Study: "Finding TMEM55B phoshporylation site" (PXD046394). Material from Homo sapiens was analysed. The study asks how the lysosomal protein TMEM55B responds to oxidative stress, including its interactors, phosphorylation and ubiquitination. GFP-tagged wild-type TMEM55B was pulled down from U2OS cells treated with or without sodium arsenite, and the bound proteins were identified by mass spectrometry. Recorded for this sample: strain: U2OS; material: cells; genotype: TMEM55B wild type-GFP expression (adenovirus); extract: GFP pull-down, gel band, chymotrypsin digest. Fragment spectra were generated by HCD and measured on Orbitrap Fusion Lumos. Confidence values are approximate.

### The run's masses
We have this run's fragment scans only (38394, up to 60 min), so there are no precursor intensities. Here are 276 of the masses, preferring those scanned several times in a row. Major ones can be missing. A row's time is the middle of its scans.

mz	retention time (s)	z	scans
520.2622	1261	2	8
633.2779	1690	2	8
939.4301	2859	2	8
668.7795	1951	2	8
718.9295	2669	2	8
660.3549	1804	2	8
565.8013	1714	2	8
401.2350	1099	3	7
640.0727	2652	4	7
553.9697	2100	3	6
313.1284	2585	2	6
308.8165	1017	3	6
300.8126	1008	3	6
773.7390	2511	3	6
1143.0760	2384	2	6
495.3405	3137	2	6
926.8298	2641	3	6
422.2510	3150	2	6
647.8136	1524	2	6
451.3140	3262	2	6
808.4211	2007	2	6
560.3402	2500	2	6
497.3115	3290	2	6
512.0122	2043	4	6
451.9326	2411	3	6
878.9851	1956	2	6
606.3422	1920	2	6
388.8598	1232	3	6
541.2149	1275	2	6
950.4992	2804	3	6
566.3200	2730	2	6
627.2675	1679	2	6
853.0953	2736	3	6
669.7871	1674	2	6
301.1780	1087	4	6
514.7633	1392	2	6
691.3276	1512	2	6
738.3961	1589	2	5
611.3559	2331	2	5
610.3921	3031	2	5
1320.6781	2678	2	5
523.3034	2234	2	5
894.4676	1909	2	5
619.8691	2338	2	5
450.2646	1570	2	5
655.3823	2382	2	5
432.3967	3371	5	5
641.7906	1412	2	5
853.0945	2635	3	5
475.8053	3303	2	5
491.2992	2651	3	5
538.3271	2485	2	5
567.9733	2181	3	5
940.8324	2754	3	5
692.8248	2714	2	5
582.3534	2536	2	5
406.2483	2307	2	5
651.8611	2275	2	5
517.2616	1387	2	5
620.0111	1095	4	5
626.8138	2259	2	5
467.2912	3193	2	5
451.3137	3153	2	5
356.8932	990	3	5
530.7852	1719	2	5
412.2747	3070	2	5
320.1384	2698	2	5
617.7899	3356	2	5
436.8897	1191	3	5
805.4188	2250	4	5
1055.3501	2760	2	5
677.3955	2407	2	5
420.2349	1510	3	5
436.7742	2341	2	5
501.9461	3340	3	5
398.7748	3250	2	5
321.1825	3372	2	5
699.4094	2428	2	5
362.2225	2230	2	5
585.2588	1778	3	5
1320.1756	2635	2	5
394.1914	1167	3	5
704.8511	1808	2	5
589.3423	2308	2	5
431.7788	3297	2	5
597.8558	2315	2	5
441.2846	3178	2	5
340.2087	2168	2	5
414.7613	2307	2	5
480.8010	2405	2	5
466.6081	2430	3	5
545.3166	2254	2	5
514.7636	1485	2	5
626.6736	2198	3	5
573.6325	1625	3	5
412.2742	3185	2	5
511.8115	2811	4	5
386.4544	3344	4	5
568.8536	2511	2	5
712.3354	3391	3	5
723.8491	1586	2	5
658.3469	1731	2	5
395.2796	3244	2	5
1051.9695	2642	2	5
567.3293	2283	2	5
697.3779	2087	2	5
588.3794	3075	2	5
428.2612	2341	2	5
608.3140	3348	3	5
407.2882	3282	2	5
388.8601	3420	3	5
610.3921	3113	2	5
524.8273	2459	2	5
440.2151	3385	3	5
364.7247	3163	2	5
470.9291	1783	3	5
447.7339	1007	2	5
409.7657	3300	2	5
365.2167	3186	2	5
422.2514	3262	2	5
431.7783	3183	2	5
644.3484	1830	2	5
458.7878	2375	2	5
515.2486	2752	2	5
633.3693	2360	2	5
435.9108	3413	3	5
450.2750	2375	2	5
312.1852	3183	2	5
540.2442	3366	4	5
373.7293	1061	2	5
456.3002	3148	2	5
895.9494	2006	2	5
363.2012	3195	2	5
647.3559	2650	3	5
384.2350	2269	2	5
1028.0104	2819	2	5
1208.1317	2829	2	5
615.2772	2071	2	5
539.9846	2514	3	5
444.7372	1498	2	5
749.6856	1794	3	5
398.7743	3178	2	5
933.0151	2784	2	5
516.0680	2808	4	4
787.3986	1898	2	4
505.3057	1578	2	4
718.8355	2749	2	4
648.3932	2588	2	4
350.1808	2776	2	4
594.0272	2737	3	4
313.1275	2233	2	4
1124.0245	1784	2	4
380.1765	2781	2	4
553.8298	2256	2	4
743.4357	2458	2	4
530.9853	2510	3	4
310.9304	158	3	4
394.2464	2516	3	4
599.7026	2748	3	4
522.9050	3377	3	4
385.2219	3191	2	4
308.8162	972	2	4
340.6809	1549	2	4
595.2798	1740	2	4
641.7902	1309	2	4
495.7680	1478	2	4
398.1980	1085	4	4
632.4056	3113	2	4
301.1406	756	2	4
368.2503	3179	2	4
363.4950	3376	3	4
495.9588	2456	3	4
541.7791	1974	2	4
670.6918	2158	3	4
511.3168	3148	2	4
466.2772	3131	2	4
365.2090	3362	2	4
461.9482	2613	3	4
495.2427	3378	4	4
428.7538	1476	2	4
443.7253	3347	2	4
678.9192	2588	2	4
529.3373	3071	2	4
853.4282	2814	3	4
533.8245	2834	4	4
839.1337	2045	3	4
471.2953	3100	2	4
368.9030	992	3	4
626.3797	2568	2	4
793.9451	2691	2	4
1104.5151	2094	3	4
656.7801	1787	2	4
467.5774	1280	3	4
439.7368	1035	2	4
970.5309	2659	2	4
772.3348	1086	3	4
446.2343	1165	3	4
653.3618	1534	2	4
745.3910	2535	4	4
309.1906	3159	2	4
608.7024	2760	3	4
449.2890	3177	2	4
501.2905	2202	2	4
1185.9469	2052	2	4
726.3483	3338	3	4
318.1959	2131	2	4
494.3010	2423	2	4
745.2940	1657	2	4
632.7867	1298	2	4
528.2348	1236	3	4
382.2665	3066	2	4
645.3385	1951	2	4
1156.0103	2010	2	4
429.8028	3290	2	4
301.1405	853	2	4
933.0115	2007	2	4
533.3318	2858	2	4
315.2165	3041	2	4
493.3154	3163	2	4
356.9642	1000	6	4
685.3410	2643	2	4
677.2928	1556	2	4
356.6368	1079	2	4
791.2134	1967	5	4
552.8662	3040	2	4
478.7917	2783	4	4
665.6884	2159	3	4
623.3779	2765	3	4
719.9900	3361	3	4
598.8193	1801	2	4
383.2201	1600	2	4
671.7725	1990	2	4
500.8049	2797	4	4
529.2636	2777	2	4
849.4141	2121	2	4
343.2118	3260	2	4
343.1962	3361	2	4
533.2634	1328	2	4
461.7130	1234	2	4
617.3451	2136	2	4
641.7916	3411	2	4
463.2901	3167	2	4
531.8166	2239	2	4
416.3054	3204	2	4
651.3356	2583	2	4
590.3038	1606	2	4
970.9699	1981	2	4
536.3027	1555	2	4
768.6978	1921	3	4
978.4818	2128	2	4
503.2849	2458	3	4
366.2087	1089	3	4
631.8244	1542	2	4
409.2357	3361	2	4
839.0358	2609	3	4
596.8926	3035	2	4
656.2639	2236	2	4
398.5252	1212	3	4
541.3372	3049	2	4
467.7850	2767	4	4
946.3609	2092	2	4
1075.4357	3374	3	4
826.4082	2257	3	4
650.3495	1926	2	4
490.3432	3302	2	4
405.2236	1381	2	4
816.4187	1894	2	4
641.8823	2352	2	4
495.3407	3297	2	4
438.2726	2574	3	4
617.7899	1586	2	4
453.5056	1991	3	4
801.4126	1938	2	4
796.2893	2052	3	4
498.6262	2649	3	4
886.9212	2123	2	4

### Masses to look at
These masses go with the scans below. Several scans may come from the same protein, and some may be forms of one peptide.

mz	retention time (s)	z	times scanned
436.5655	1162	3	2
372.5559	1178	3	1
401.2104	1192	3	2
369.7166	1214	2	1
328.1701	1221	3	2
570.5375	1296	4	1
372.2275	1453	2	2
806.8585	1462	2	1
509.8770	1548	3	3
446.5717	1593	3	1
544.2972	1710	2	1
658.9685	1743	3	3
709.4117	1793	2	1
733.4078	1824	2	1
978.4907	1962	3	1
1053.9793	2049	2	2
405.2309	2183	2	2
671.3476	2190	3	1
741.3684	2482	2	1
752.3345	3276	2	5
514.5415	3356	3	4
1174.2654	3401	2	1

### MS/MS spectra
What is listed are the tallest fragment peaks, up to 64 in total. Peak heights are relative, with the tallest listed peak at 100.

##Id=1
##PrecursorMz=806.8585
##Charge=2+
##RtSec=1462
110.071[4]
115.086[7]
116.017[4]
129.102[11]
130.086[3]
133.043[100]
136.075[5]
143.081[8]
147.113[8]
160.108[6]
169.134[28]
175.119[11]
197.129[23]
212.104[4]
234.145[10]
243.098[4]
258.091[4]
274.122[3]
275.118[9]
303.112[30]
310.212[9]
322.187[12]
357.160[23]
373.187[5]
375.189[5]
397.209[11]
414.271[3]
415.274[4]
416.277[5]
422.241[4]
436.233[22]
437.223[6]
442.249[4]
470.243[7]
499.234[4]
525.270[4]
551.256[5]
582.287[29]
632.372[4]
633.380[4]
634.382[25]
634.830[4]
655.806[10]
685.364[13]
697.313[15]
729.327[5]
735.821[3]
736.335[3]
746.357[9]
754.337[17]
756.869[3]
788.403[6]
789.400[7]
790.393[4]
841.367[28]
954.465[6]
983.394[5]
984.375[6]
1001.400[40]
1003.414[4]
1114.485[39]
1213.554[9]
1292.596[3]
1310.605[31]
Candidates:
1. AAC[Carbamidomethyl]PVLC[Carbamidomethyl]SGN[Deamidated]GQYSK (secure, 99%)
Fragment ions:
- y1, 147.113
- y2, 234.145
- y3, 397.209
- y4, 525.270
- y5, 582.287
- y6, 697.313
- y7, 754.337
- y8, 841.367
- y9, 1001.400
- y10, 1114.485
- y11, 1213.554
- y12, 1310.605
- y12^2+, 655.806
- y13^2+, 735.821
- b2, 143.081
- b3, 303.112
- b5, 499.234
- y1-H2O, 129.102
- y1-NH3, 130.086
- y9-H2O, 983.394
- y9-NH3, 984.375
- y12-H2O, 1292.596
- a2, 115.086
- a3, 275.118
- int(PV-CO), 169.134
- int(PV), 197.129
- int(C[Carbamidomethyl]P), 258.091
- int(LC[Carbamidomethyl]), 274.122
- int(PVL), 310.212
- int(C[Carbamidomethyl]PV), 357.160
- int(VLC[Carbamidomethyl]), 373.187
- int(C[Carbamidomethyl]PVL), 470.243
- imm(C(cam)), 133.043
- imm(Y), 136.075

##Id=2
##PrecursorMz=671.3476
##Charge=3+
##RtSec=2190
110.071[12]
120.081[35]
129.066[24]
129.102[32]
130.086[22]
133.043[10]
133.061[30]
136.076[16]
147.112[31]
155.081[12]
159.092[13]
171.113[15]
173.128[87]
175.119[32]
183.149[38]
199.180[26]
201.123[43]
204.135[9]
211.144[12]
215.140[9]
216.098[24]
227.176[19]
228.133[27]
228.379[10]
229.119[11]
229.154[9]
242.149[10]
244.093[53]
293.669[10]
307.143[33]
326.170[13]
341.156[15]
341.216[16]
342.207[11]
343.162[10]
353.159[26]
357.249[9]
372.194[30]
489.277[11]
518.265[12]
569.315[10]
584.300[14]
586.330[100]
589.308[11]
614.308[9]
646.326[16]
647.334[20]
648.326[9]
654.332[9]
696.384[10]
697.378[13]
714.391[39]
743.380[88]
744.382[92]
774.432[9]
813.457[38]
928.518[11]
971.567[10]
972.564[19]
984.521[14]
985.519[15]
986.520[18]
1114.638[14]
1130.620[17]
Candidates:
1. QLVHFAWEHFRPRC[Carbamidomethyl]K with an M+1 precursor (outside chance, 35%)
Fragment ions:
- y1, 147.112
- y2, 307.143
- b2, 242.149
- b3, 341.216
- b6, 696.384
- b10^2+, 648.326
- y1-H2O, 129.102
- y1-NH3, 130.086
- imm(H), 110.071
- imm(F), 120.081
- imm(C(cam)), 133.043
- imm(W), 159.092

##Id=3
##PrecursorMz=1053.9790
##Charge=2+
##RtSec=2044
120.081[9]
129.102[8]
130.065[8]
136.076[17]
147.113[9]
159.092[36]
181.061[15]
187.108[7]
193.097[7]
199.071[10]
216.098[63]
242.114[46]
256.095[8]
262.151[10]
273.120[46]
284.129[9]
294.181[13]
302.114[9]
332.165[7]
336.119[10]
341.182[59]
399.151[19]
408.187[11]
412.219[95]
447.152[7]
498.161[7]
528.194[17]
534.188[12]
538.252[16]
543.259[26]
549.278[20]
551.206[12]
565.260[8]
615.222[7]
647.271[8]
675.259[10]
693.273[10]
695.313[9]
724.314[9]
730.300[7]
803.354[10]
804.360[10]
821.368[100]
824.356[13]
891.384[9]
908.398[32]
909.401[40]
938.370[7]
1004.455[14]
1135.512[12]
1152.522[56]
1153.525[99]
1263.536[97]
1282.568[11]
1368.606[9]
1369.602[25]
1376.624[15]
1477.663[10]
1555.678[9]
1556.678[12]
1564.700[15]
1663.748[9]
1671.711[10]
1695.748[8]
Candidates:
1. [Acetyl]-AQVAMSTLPVEDEESSESR (secure, 99%)
Fragment ions:
- y2, 262.151
- y5, 565.260
- y8, 938.370
- y11, 1263.536
- y12, 1376.624
- y13, 1477.663
- y14, 1564.700
- y15, 1695.748
- b2, 242.114
- b3, 341.182
- b4, 412.219
- b5, 543.259
Probable second peptide in the scan: SQGYDWSEPFSPGEDEFK (2+), giving y1 147.113, b2 216.098, b3 273.120, y2 294.181, y4 538.252, b5 551.206, y6 724.314, y7 821.368, y8 908.398, y10 1152.522

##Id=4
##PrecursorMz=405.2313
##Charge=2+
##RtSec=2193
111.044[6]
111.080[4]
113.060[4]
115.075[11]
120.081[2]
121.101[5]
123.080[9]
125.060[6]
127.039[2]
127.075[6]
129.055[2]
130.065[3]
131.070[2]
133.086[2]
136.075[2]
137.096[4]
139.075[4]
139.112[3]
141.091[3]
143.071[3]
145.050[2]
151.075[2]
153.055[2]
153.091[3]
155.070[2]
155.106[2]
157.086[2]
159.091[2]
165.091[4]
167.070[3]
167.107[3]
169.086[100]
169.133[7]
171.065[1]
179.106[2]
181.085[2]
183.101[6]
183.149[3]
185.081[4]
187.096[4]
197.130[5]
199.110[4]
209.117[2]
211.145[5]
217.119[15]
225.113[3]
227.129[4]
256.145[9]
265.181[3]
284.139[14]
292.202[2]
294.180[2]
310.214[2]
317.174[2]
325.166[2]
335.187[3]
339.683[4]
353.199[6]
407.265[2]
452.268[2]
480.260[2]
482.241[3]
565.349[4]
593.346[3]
Candidates: no reliable match

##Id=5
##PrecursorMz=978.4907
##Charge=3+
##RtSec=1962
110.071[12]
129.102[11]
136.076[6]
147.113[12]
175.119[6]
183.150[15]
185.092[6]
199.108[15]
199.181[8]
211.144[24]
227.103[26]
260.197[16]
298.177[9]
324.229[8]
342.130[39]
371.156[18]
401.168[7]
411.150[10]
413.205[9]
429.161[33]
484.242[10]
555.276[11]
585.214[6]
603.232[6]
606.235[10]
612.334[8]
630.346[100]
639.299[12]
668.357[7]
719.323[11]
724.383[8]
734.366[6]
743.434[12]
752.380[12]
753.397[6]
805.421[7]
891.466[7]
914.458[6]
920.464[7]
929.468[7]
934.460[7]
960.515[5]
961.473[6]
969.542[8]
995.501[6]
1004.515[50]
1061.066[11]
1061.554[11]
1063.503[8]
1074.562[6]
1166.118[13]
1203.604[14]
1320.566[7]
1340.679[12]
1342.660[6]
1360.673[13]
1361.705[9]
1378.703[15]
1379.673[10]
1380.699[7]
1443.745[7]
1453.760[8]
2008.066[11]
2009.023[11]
Candidates:
1. SSPEDSPIIPETQVLHEETTIPGTDLK (secure, 99%)
Fragment ions:
- y1, 147.113
- y2, 260.197
- y6, 630.346
- y7, 743.434
- y10, 1074.562
- y11, 1203.604
- y12, 1340.679
- y13, 1453.760
- y16^2+, 891.466
- y18^2+, 1004.515
- y19^2+, 1061.066
- y21^2+, 1166.118
- b4, 401.168
- b6, 603.232
- y1-H2O, 129.102
- y6-H2O, 612.334
- y18-H2O^2+, 995.501
- b6-H2O, 585.214
- int(SPI), 298.177
- int(PII), 324.229
- int(PED), 342.130
- int(PGTD), 371.156
- int(DSPI), 413.205
- int(SPED), 429.161
- int(PGTDL), 484.242
- int(PETQV), 555.276
- int(PEDSPI), 639.299
- imm(H), 110.071

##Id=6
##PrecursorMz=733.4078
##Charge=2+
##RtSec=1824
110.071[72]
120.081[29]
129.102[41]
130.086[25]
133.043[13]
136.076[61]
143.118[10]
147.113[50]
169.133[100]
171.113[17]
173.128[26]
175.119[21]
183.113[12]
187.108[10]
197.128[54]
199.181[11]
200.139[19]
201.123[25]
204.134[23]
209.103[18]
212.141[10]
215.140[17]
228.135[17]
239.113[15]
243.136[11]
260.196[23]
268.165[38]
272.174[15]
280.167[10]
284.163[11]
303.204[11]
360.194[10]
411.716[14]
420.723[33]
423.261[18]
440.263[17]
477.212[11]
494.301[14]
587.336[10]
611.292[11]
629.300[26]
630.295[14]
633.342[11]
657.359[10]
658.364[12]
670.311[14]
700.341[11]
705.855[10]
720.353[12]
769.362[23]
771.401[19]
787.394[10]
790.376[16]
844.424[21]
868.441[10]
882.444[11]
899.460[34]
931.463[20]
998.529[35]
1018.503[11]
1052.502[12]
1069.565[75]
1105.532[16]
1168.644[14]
Candidates:
1. LSPVAVQNYAYLK (secure, 99%)
Fragment ions:
- y1, 147.113
- y2, 260.196
- y3, 423.261
- y4, 494.301
- y5, 657.359
- y6, 771.401
- y7, 899.460
- y8, 998.529
- y9, 1069.565
- y10, 1168.644
- y11^2+, 633.342
- b2, 201.123
- y1-H2O, 129.102
- y1-NH3, 130.086
- b2-H2O, 183.113
- b3-H2O, 280.167
- a2, 173.128
- int(PVA), 268.165
- int(SPV), 284.163
- int(QNYA), 477.212
- imm(Y), 136.076

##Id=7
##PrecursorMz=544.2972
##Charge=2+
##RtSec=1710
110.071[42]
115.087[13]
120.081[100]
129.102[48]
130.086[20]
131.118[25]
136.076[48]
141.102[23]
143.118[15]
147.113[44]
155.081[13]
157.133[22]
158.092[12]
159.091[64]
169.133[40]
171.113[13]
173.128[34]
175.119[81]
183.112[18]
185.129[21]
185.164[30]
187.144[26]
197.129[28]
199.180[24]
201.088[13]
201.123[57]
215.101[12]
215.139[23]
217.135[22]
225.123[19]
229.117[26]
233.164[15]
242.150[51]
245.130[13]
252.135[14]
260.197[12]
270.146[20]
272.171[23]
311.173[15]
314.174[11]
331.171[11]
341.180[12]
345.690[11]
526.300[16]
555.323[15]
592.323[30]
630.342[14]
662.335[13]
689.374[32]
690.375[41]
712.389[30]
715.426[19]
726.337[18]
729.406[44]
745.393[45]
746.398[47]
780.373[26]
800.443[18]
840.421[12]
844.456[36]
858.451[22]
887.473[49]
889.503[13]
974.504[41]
Candidates:
1. LSSAWPGTLR (secure, 99%)
Fragment ions:
- y1, 175.119
- y6, 729.406
- y7, 800.443
- y8, 887.473
- y9, 974.504
- b2, 201.123
- y1-NH3, 158.092
- y5-NH3, 526.300
- b2-H2O, 183.112
- b3-H2O, 270.146
- b4-H2O, 341.180
- a2, 173.128
- imm(W), 159.091

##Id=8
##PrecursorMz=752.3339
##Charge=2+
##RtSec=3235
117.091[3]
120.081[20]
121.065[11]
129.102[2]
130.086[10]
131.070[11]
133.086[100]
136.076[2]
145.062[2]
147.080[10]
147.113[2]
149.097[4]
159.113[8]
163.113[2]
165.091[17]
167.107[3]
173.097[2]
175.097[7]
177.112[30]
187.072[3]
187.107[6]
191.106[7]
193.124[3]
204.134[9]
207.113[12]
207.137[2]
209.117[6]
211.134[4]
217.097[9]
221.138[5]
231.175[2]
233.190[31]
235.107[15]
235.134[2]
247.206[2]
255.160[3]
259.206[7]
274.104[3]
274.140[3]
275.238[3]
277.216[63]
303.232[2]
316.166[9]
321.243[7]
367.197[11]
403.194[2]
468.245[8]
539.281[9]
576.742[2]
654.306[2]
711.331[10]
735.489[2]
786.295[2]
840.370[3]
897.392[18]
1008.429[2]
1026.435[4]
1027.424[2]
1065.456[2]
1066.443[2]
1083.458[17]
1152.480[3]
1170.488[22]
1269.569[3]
Candidates:
1. FSVSGEGEGDATYGK (secure, 99%)
Fragment ions:
- y1, 147.113
- y2, 204.134
- y3, 367.197
- y4, 468.245
- y5, 539.281
- y6, 654.306
- y7, 711.331
- y8, 840.370
- y9, 897.392
- y10, 1026.435
- y11, 1083.458
- y12, 1170.488
- y13, 1269.569
- b2, 235.107
- y1-H2O, 129.102
- y1-NH3, 130.086
- y2-NH3, 187.107
- y10-H2O, 1008.429
- y11-H2O, 1065.456
- y12-H2O, 1152.480
- y12-H2O^2+, 576.742
- b2-H2O, 217.097
- b3-H2O, 316.166
- b4-H2O, 403.194
- a2, 207.113
- int(SGE), 274.104
- int(SVS), 274.140
- imm(F), 120.081
- imm(Y), 136.076

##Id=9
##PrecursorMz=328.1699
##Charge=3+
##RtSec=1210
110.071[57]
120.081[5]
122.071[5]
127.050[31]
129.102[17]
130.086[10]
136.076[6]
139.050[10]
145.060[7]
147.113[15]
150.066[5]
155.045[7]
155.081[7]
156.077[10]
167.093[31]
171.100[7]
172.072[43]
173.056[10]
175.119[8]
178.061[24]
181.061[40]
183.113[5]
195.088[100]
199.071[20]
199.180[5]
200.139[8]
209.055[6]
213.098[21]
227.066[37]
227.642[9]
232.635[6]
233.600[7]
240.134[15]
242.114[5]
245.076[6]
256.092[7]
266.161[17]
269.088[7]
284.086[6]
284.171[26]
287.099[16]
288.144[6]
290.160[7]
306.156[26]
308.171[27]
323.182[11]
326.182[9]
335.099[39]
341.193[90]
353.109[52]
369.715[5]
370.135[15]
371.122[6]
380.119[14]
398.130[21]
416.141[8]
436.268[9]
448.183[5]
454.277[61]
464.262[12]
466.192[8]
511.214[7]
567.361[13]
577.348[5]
Candidates:
1. EDGNILGHK (secure, 99%)
Fragment ions:
- y1, 147.113
- y2, 284.171
- y3, 341.193
- y3^2+, 171.100
- y4, 454.277
- y4^2+, 227.642
- y5, 567.361
- y7^2+, 369.715
- b2, 245.076
- b4, 416.141
- y1-H2O, 129.102
- y1-NH3, 130.086
- y2-H2O, 266.161
- y3-H2O, 323.182
- y4-H2O, 436.268
- b2-H2O, 227.066
- b3-H2O, 284.086
- b4-H2O, 398.130
- b5-H2O, 511.214
- int(DGN), 287.099
- int(LGH), 308.171
- imm(H), 110.071

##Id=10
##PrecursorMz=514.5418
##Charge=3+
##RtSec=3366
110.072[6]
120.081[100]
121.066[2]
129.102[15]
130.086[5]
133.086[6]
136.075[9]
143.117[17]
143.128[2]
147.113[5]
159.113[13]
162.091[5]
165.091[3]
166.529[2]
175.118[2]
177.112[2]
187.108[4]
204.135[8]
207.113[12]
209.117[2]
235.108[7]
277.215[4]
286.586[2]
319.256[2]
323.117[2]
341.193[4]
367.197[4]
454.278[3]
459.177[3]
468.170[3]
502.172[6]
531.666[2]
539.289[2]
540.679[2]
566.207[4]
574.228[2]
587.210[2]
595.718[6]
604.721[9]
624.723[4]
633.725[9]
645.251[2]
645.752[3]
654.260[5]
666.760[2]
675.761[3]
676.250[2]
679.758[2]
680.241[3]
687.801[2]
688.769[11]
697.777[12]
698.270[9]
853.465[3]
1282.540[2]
Relative to scan 8, this peptide measures about 37.95 Da heavier. The peaks in common include scan 8's b2, y1, y2, y3 and y5.
Candidates:
1. FSVSGEGEGDATYGK and a potassium ion in place of a proton (+37.956 Da), position not fixed by the fragments (probable, 90%)
Fragment ions:
- y1, 147.113
- y2, 204.135
- y3, 367.197
- y5, 539.289
- y9^2+, 468.170
- y12^2+, 604.721
- y13^2+, 654.260
- y14^2+, 697.777
- b2, 235.108
- y1-H2O, 129.102
- y1-NH3, 130.086
- y2-NH3, 187.108
- y9-H2O^2+, 459.177
- y12-H2O^2+, 595.718
- y13-H2O^2+, 645.251
- y13-NH3^2+, 645.752
- y14-H2O^2+, 688.769
- a2, 207.113
- imm(F), 120.081
- imm(Y), 136.075

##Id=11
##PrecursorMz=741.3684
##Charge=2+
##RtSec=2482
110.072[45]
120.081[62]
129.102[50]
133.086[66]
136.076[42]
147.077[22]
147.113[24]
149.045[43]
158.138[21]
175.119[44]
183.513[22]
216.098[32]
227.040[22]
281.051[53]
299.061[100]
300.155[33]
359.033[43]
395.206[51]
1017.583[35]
Candidates: no peptide assigned

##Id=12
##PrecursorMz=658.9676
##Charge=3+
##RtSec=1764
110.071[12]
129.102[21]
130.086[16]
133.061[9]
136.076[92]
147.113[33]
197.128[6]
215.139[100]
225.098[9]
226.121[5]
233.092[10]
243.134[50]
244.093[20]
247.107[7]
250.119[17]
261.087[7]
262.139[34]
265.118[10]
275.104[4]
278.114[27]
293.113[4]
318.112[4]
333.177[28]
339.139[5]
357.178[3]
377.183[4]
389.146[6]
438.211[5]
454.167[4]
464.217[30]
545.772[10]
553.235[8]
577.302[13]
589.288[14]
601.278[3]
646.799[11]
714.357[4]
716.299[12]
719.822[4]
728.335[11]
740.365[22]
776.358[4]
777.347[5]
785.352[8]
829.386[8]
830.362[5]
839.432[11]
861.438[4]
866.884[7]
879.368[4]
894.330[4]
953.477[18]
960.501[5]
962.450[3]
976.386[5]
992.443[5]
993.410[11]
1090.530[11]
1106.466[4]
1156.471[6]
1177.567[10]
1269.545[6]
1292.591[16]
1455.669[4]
Candidates:
1. LEYNYN[Deamidated]SHNVYIMADK (secure, 99%)
Fragment ions:
- y1, 147.113
- y2, 262.139
- y3, 333.177
- y4, 464.217
- y5, 577.302
- y6, 740.365
- y7, 839.432
- y8, 953.477
- y9, 1090.530
- y9^2+, 545.772
- y10, 1177.567
- y10^2+, 589.288
- y11, 1292.591
- y11^2+, 646.799
- y12, 1455.669
- y12^2+, 728.335
- y13^2+, 785.352
- y14^2+, 866.884
- b2, 243.134
- y1-H2O, 129.102
- y1-NH3, 130.086
- y12-NH3^2+, 719.822
- a2, 215.139
- int(SH), 225.098
- int(YN-CO), 250.119
- int(EY-CO), 265.118
- int(EY-H2O), 275.104
- int(YN), 278.114
- int(EY), 293.113
- int(MAD), 318.112
- int(SHN), 339.139
- int(NVY), 377.183
- int(SHNV), 438.211
- int(N[Deamidated]SHN), 454.167
- imm(H), 110.071
- imm(Y), 136.076

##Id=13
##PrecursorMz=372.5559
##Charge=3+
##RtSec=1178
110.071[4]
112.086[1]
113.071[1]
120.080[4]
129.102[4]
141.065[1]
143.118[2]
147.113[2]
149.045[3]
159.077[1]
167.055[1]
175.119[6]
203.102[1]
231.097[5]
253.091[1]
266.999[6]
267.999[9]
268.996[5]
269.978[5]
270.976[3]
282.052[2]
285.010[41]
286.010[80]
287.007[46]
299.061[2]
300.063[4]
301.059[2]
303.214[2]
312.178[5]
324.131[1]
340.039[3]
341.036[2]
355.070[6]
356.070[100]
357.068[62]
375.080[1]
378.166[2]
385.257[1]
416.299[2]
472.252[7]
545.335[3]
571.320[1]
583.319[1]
Candidates:
1. RVTDVELKR (probable, 90%)
Fragment ions:
- y1, 175.119
- y2, 303.214
- y3, 416.299
- y4, 545.335
- b4, 472.252
- b5, 571.320
- b2-NH3^2+, 120.080
- imm(R-NH3), 112.086

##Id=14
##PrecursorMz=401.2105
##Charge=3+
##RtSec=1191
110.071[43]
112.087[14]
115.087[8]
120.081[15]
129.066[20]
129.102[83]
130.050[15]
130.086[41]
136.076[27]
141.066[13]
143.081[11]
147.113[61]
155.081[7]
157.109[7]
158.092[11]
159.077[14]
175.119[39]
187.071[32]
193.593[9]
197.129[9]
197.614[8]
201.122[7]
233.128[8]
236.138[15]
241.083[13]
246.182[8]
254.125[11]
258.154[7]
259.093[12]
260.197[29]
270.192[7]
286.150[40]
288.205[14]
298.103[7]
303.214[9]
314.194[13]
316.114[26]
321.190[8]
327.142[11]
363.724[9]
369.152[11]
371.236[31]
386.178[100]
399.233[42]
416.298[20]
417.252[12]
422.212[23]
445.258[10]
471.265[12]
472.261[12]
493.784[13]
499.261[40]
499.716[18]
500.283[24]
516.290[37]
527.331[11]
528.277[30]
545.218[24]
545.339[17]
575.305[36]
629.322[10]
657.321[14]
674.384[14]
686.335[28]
Candidates:
1. NRDLQGEEIK (secure, 99%)
Fragment ions:
- y1, 147.113
- y2, 260.197
- y5, 575.305
- b3, 386.178
- b3^2+, 193.593
- b4, 499.261
- y1-H2O, 129.102
- y1-NH3, 130.086
- y6-NH3, 686.335
- b2-NH3, 254.125
- b3-NH3, 369.152
- a4, 471.265
- int(GEE-H2O), 298.103
- int(GEE), 316.114
- imm(R-NH3), 112.087

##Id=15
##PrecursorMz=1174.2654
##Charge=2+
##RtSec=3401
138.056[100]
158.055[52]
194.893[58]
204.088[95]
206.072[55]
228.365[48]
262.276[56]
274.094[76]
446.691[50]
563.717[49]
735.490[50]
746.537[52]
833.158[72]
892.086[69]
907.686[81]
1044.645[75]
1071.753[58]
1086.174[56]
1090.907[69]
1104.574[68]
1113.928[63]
Candidates: not identified

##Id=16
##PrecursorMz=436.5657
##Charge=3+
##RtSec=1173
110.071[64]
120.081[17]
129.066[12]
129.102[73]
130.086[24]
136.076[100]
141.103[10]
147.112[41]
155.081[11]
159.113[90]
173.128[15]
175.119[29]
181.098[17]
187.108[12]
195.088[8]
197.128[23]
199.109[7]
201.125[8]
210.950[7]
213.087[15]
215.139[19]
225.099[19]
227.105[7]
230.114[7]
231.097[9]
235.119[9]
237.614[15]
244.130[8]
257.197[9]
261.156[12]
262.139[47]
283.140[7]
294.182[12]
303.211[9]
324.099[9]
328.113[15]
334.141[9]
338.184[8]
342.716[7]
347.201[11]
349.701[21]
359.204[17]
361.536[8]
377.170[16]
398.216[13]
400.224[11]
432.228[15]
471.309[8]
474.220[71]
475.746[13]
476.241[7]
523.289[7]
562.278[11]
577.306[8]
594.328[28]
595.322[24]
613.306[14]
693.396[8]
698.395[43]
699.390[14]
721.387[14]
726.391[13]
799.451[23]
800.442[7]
Candidates:
1. KKTEAYLPDDK (secure, 99%)
Fragment ions:
- y1, 147.112
- y2, 262.139
- y3, 377.170
- y4, 474.220
- y4^2+, 237.614
- b2, 257.197
- b2^2+, 129.102
- b6, 721.387
- y1-NH3, 130.086
- y2-H2O, 244.130
- a6, 693.396
- int(PDD), 328.113
- imm(Y), 136.076

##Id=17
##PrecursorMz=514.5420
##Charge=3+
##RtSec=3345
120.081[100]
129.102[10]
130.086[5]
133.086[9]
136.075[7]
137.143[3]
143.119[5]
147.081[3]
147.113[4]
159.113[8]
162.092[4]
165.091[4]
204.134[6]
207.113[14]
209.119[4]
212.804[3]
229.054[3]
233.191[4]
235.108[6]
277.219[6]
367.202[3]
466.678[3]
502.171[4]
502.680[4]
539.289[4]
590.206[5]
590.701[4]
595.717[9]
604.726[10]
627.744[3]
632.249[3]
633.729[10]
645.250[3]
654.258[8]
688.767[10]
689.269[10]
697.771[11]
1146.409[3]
The same precursor as scan 10 and at about the same time. A modification may sit on another residue here, which would move the fragments between the two sites. Shared peaks include that scan's b2, y1, y2, y3, y5, y12^2+, y13^2+ and y14^2+.
Candidates:
1. FSVSGEGEGDATYGK and a potassium ion in place of a proton (+37.956 Da), position not fixed by the fragments (probable, 90%)
Fragment ions:
- y1, 147.113
- y2, 204.134
- y3, 367.202
- y5, 539.289
- y12^2+, 604.726
- y13^2+, 654.258
- y14^2+, 697.771
- b2, 235.108
- y1-H2O, 129.102
- y1-NH3, 130.086
- y12-H2O^2+, 595.717
- y13-H2O^2+, 645.250
- y14-H2O^2+, 688.767
- y14-NH3^2+, 689.269
- a2, 207.113
- imm(F), 120.081
- imm(Y), 136.075

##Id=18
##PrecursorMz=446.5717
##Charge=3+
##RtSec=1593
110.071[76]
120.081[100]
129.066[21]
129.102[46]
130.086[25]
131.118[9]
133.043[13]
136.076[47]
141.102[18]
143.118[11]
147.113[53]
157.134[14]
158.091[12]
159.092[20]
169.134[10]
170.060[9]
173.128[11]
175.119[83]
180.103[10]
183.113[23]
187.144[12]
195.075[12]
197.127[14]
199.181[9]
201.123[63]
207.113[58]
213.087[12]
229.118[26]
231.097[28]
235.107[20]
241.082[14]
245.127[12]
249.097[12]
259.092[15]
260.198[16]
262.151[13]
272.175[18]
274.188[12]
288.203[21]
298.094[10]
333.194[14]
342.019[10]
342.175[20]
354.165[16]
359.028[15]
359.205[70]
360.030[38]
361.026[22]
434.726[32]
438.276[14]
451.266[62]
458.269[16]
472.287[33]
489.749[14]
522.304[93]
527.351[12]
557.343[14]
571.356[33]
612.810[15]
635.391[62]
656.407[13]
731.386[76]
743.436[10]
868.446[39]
Candidates:
1. LDLQHC[Carbamidomethyl]VLPSR (secure, 99%)
Fragment ions:
- y1, 175.119
- y2, 262.151
- y3, 359.205
- y3^2+, 180.103
- y4, 472.287
- y5, 571.356
- y6, 731.386
- y7, 868.446
- y7^2+, 434.726
- y10^2+, 612.810
- b2, 229.118
- y1-NH3, 158.091
- y2-NH3, 245.127
- y3-NH3, 342.175
- y8-H2O^2+, 489.749
- a2, 201.123
- imm(H), 110.071
- imm(C(cam)), 133.043

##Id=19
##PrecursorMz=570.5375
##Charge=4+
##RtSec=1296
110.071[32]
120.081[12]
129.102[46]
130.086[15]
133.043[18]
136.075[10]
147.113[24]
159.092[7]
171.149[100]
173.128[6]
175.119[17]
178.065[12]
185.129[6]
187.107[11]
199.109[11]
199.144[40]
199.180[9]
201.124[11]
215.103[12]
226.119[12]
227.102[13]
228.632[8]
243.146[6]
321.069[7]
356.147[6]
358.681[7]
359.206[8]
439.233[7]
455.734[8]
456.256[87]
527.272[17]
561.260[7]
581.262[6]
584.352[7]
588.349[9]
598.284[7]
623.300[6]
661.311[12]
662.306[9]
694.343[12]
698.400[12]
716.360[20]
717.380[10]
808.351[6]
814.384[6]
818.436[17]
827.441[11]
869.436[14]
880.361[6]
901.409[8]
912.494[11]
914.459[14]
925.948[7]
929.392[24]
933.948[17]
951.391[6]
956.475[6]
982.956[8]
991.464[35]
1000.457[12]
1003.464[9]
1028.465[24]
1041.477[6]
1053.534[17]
Candidates:
1. VVVDEGQDREVPEENKPPSR (secure, 99%)
Fragment ions:
- y1, 175.119
- y3, 359.206
- y4, 456.256
- y4^2+, 228.632
- y5, 584.352
- y6, 698.400
- y7, 827.441
- y8, 956.475
- y9, 1053.534
- y9^2+, 527.272
- y15^2+, 869.436
- y16^2+, 933.948
- y17^2+, 991.464
- y17^3+, 661.311
- y18^3+, 694.343
- b2, 199.144
- y4-NH3, 439.233
- y17-NH3^2+, 982.956
- a2, 171.149
- int(VD-CO), 187.107
- int(PE-CO), 199.109
- int(VD), 215.103
- int(PE), 227.102
- int(NK), 243.146
- int(PEE), 356.147
- int(PEENK), 598.284

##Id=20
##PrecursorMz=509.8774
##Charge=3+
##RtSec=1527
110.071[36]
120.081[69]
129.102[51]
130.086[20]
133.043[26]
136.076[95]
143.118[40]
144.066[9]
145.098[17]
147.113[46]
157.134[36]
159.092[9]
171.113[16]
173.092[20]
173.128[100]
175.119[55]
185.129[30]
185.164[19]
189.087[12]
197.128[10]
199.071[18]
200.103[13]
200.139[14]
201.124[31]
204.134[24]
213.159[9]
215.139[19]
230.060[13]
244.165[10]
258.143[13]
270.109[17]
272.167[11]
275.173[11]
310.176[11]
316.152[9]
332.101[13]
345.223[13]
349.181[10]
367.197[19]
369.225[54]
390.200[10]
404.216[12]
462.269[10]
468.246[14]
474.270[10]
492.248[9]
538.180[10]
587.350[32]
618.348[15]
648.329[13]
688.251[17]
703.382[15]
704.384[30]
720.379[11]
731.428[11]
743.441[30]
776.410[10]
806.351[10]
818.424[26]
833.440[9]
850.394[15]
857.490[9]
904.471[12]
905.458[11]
Candidates: unassigned

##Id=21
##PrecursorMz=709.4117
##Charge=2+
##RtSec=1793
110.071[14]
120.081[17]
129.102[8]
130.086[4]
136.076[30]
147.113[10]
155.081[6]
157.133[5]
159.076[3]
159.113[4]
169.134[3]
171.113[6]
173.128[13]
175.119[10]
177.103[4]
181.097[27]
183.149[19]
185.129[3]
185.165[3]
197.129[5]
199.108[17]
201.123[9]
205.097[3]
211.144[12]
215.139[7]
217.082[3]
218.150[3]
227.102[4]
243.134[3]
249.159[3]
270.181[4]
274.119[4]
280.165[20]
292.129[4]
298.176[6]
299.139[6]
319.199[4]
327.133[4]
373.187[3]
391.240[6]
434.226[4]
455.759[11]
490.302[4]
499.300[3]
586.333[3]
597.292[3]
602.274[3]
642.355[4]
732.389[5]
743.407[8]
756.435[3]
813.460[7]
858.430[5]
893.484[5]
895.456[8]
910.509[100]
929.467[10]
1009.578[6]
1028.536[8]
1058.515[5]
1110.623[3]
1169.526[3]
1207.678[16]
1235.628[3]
Candidates:
1. PLPTVPGGLSPVQR (secure, 99%)
Fragment ions:
- y1, 175.119
- y4, 499.300
- y5, 586.333
- y7, 756.435
- y8, 813.460
- y9, 910.509
- y9^2+, 455.759
- y10, 1009.578
- y11, 1110.623
- y12, 1207.678
- b2, 211.144
- y9-NH3, 893.484
- b5-H2O, 490.302
- a2, 183.149
- int(PTV-H2O), 280.165
- int(PTV), 298.176

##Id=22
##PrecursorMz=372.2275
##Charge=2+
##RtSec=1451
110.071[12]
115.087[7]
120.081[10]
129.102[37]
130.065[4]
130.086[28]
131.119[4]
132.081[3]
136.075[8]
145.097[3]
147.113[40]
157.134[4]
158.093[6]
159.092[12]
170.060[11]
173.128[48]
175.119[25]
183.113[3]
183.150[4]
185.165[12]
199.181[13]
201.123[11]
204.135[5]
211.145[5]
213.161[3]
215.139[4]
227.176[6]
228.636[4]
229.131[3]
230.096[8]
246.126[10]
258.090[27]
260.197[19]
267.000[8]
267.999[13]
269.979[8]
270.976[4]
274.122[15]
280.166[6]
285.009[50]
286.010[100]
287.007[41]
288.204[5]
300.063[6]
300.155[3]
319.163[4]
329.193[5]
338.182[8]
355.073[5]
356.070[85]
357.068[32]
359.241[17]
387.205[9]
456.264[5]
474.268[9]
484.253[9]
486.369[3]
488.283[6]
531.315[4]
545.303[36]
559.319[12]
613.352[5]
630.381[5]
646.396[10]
Candidates: no peptide assigned

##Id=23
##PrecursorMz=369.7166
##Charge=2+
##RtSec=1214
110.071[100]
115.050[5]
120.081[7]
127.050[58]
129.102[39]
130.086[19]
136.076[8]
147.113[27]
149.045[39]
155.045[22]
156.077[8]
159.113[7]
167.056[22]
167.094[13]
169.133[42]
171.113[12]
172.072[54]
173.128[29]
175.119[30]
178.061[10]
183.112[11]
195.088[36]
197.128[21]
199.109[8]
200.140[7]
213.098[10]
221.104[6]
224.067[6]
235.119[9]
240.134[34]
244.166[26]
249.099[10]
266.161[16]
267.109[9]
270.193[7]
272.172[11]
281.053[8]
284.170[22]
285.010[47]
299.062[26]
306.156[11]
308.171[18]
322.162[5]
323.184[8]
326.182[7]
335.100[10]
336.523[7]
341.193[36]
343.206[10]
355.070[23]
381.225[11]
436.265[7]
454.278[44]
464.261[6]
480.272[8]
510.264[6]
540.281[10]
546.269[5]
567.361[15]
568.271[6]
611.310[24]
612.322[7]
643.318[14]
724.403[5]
Compared with scan 9, the neutral mass is about 244.07 Da lighter. The peaks in common include scan 9's y1, y2, y3, y4 and y5. Moved by the same mass: scan 9's b4 to 172.072 (b2 here).
Candidates:
1. GNILGHK (secure, 99%)
Fragment ions:
- y1, 147.113
- y2, 284.170
- y3, 341.193
- y4, 454.278
- y5, 567.361
- b2, 172.072
- y1-H2O, 129.102
- y1-NH3, 130.086
- y2-H2O, 266.161
- y3-H2O, 323.184
- y4-H2O, 436.265
- b2-NH3, 155.045
- int(LGH), 308.171
- imm(H), 110.071

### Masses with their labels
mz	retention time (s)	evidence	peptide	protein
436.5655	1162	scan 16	KKTEAYLPDDK	SEC16A
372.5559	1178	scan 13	RVTDVELKR	USP32
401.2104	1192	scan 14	NRDLQGEEIK	FANCD2
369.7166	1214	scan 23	GNILGHK	GFP
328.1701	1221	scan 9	EDGNILGHK	GFP
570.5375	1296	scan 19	VVVDEGQDREVPEENKPPSR	SLC38A10
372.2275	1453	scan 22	no label	-
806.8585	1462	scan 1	AAC[Carbamidomethyl]PVLC[Carbamidomethyl]SGN[Deamidated]GQYSK	TENM3 (or a close relative)
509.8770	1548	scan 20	no label	-
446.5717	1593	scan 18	LDLQHC[Carbamidomethyl]VLPSR	FANCD2
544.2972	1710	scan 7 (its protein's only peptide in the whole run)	LSSAWPGTLR	HSPB8 (rests on one peptide)
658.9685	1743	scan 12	LEYNYN[Deamidated]SHNVYIMADK	GFP
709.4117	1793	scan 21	PLPTVPGGLSPVQR	TCP11L1
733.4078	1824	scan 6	LSPVAVQNYAYLK	TCP11L1
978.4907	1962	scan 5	SSPEDSPIIPETQVLHEETTIPGTDLK	TENM3
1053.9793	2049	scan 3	[Acetyl]-AQVAMSTLPVEDEESSESR	GTF2I
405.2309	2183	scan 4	no label	-
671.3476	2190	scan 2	QLVHFAWEHFRPRC[Carbamidomethyl]K with an M+1 precursor (only a guess)	OGFR, if the peptide is right
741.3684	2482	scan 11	no label	-
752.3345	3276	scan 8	FSVSGEGEGDATYGK	GFP
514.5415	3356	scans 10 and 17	FSVSGEGEGDATYGK plus a potassium ion in place of a proton (+37.956 Da), site not determined	GFP
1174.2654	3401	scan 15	no label	-

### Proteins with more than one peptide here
- Scans 1 and 5: 2 peptides of Teneurin-3 (TENM3, Q9P273). These scans cover residues 547-561 and 977-1003 of its 2699 residues. 1 of the peptides could also come from a close relative.
- Scans 6 and 21: 2 peptides of T-complex protein 11-like protein 1 (TCP11L1, Q9NUJ3). These scans cover residues 299-311 and 461-474 of its 509 residues.
- Scans 8, 9, 10, 12, 17 and 23: 4 peptides of Green fluorescent protein (GFP, P42212, Aequorea victoria). These scans cover residues 27-41 and 132-156 of its 238 residues.
- Scans 14 and 18: 2 peptides of Fanconi anemia group D2 protein (FANCD2, Q9BXW9). These scans cover residues 305-315 and 1391-1400 of its 1451 residues.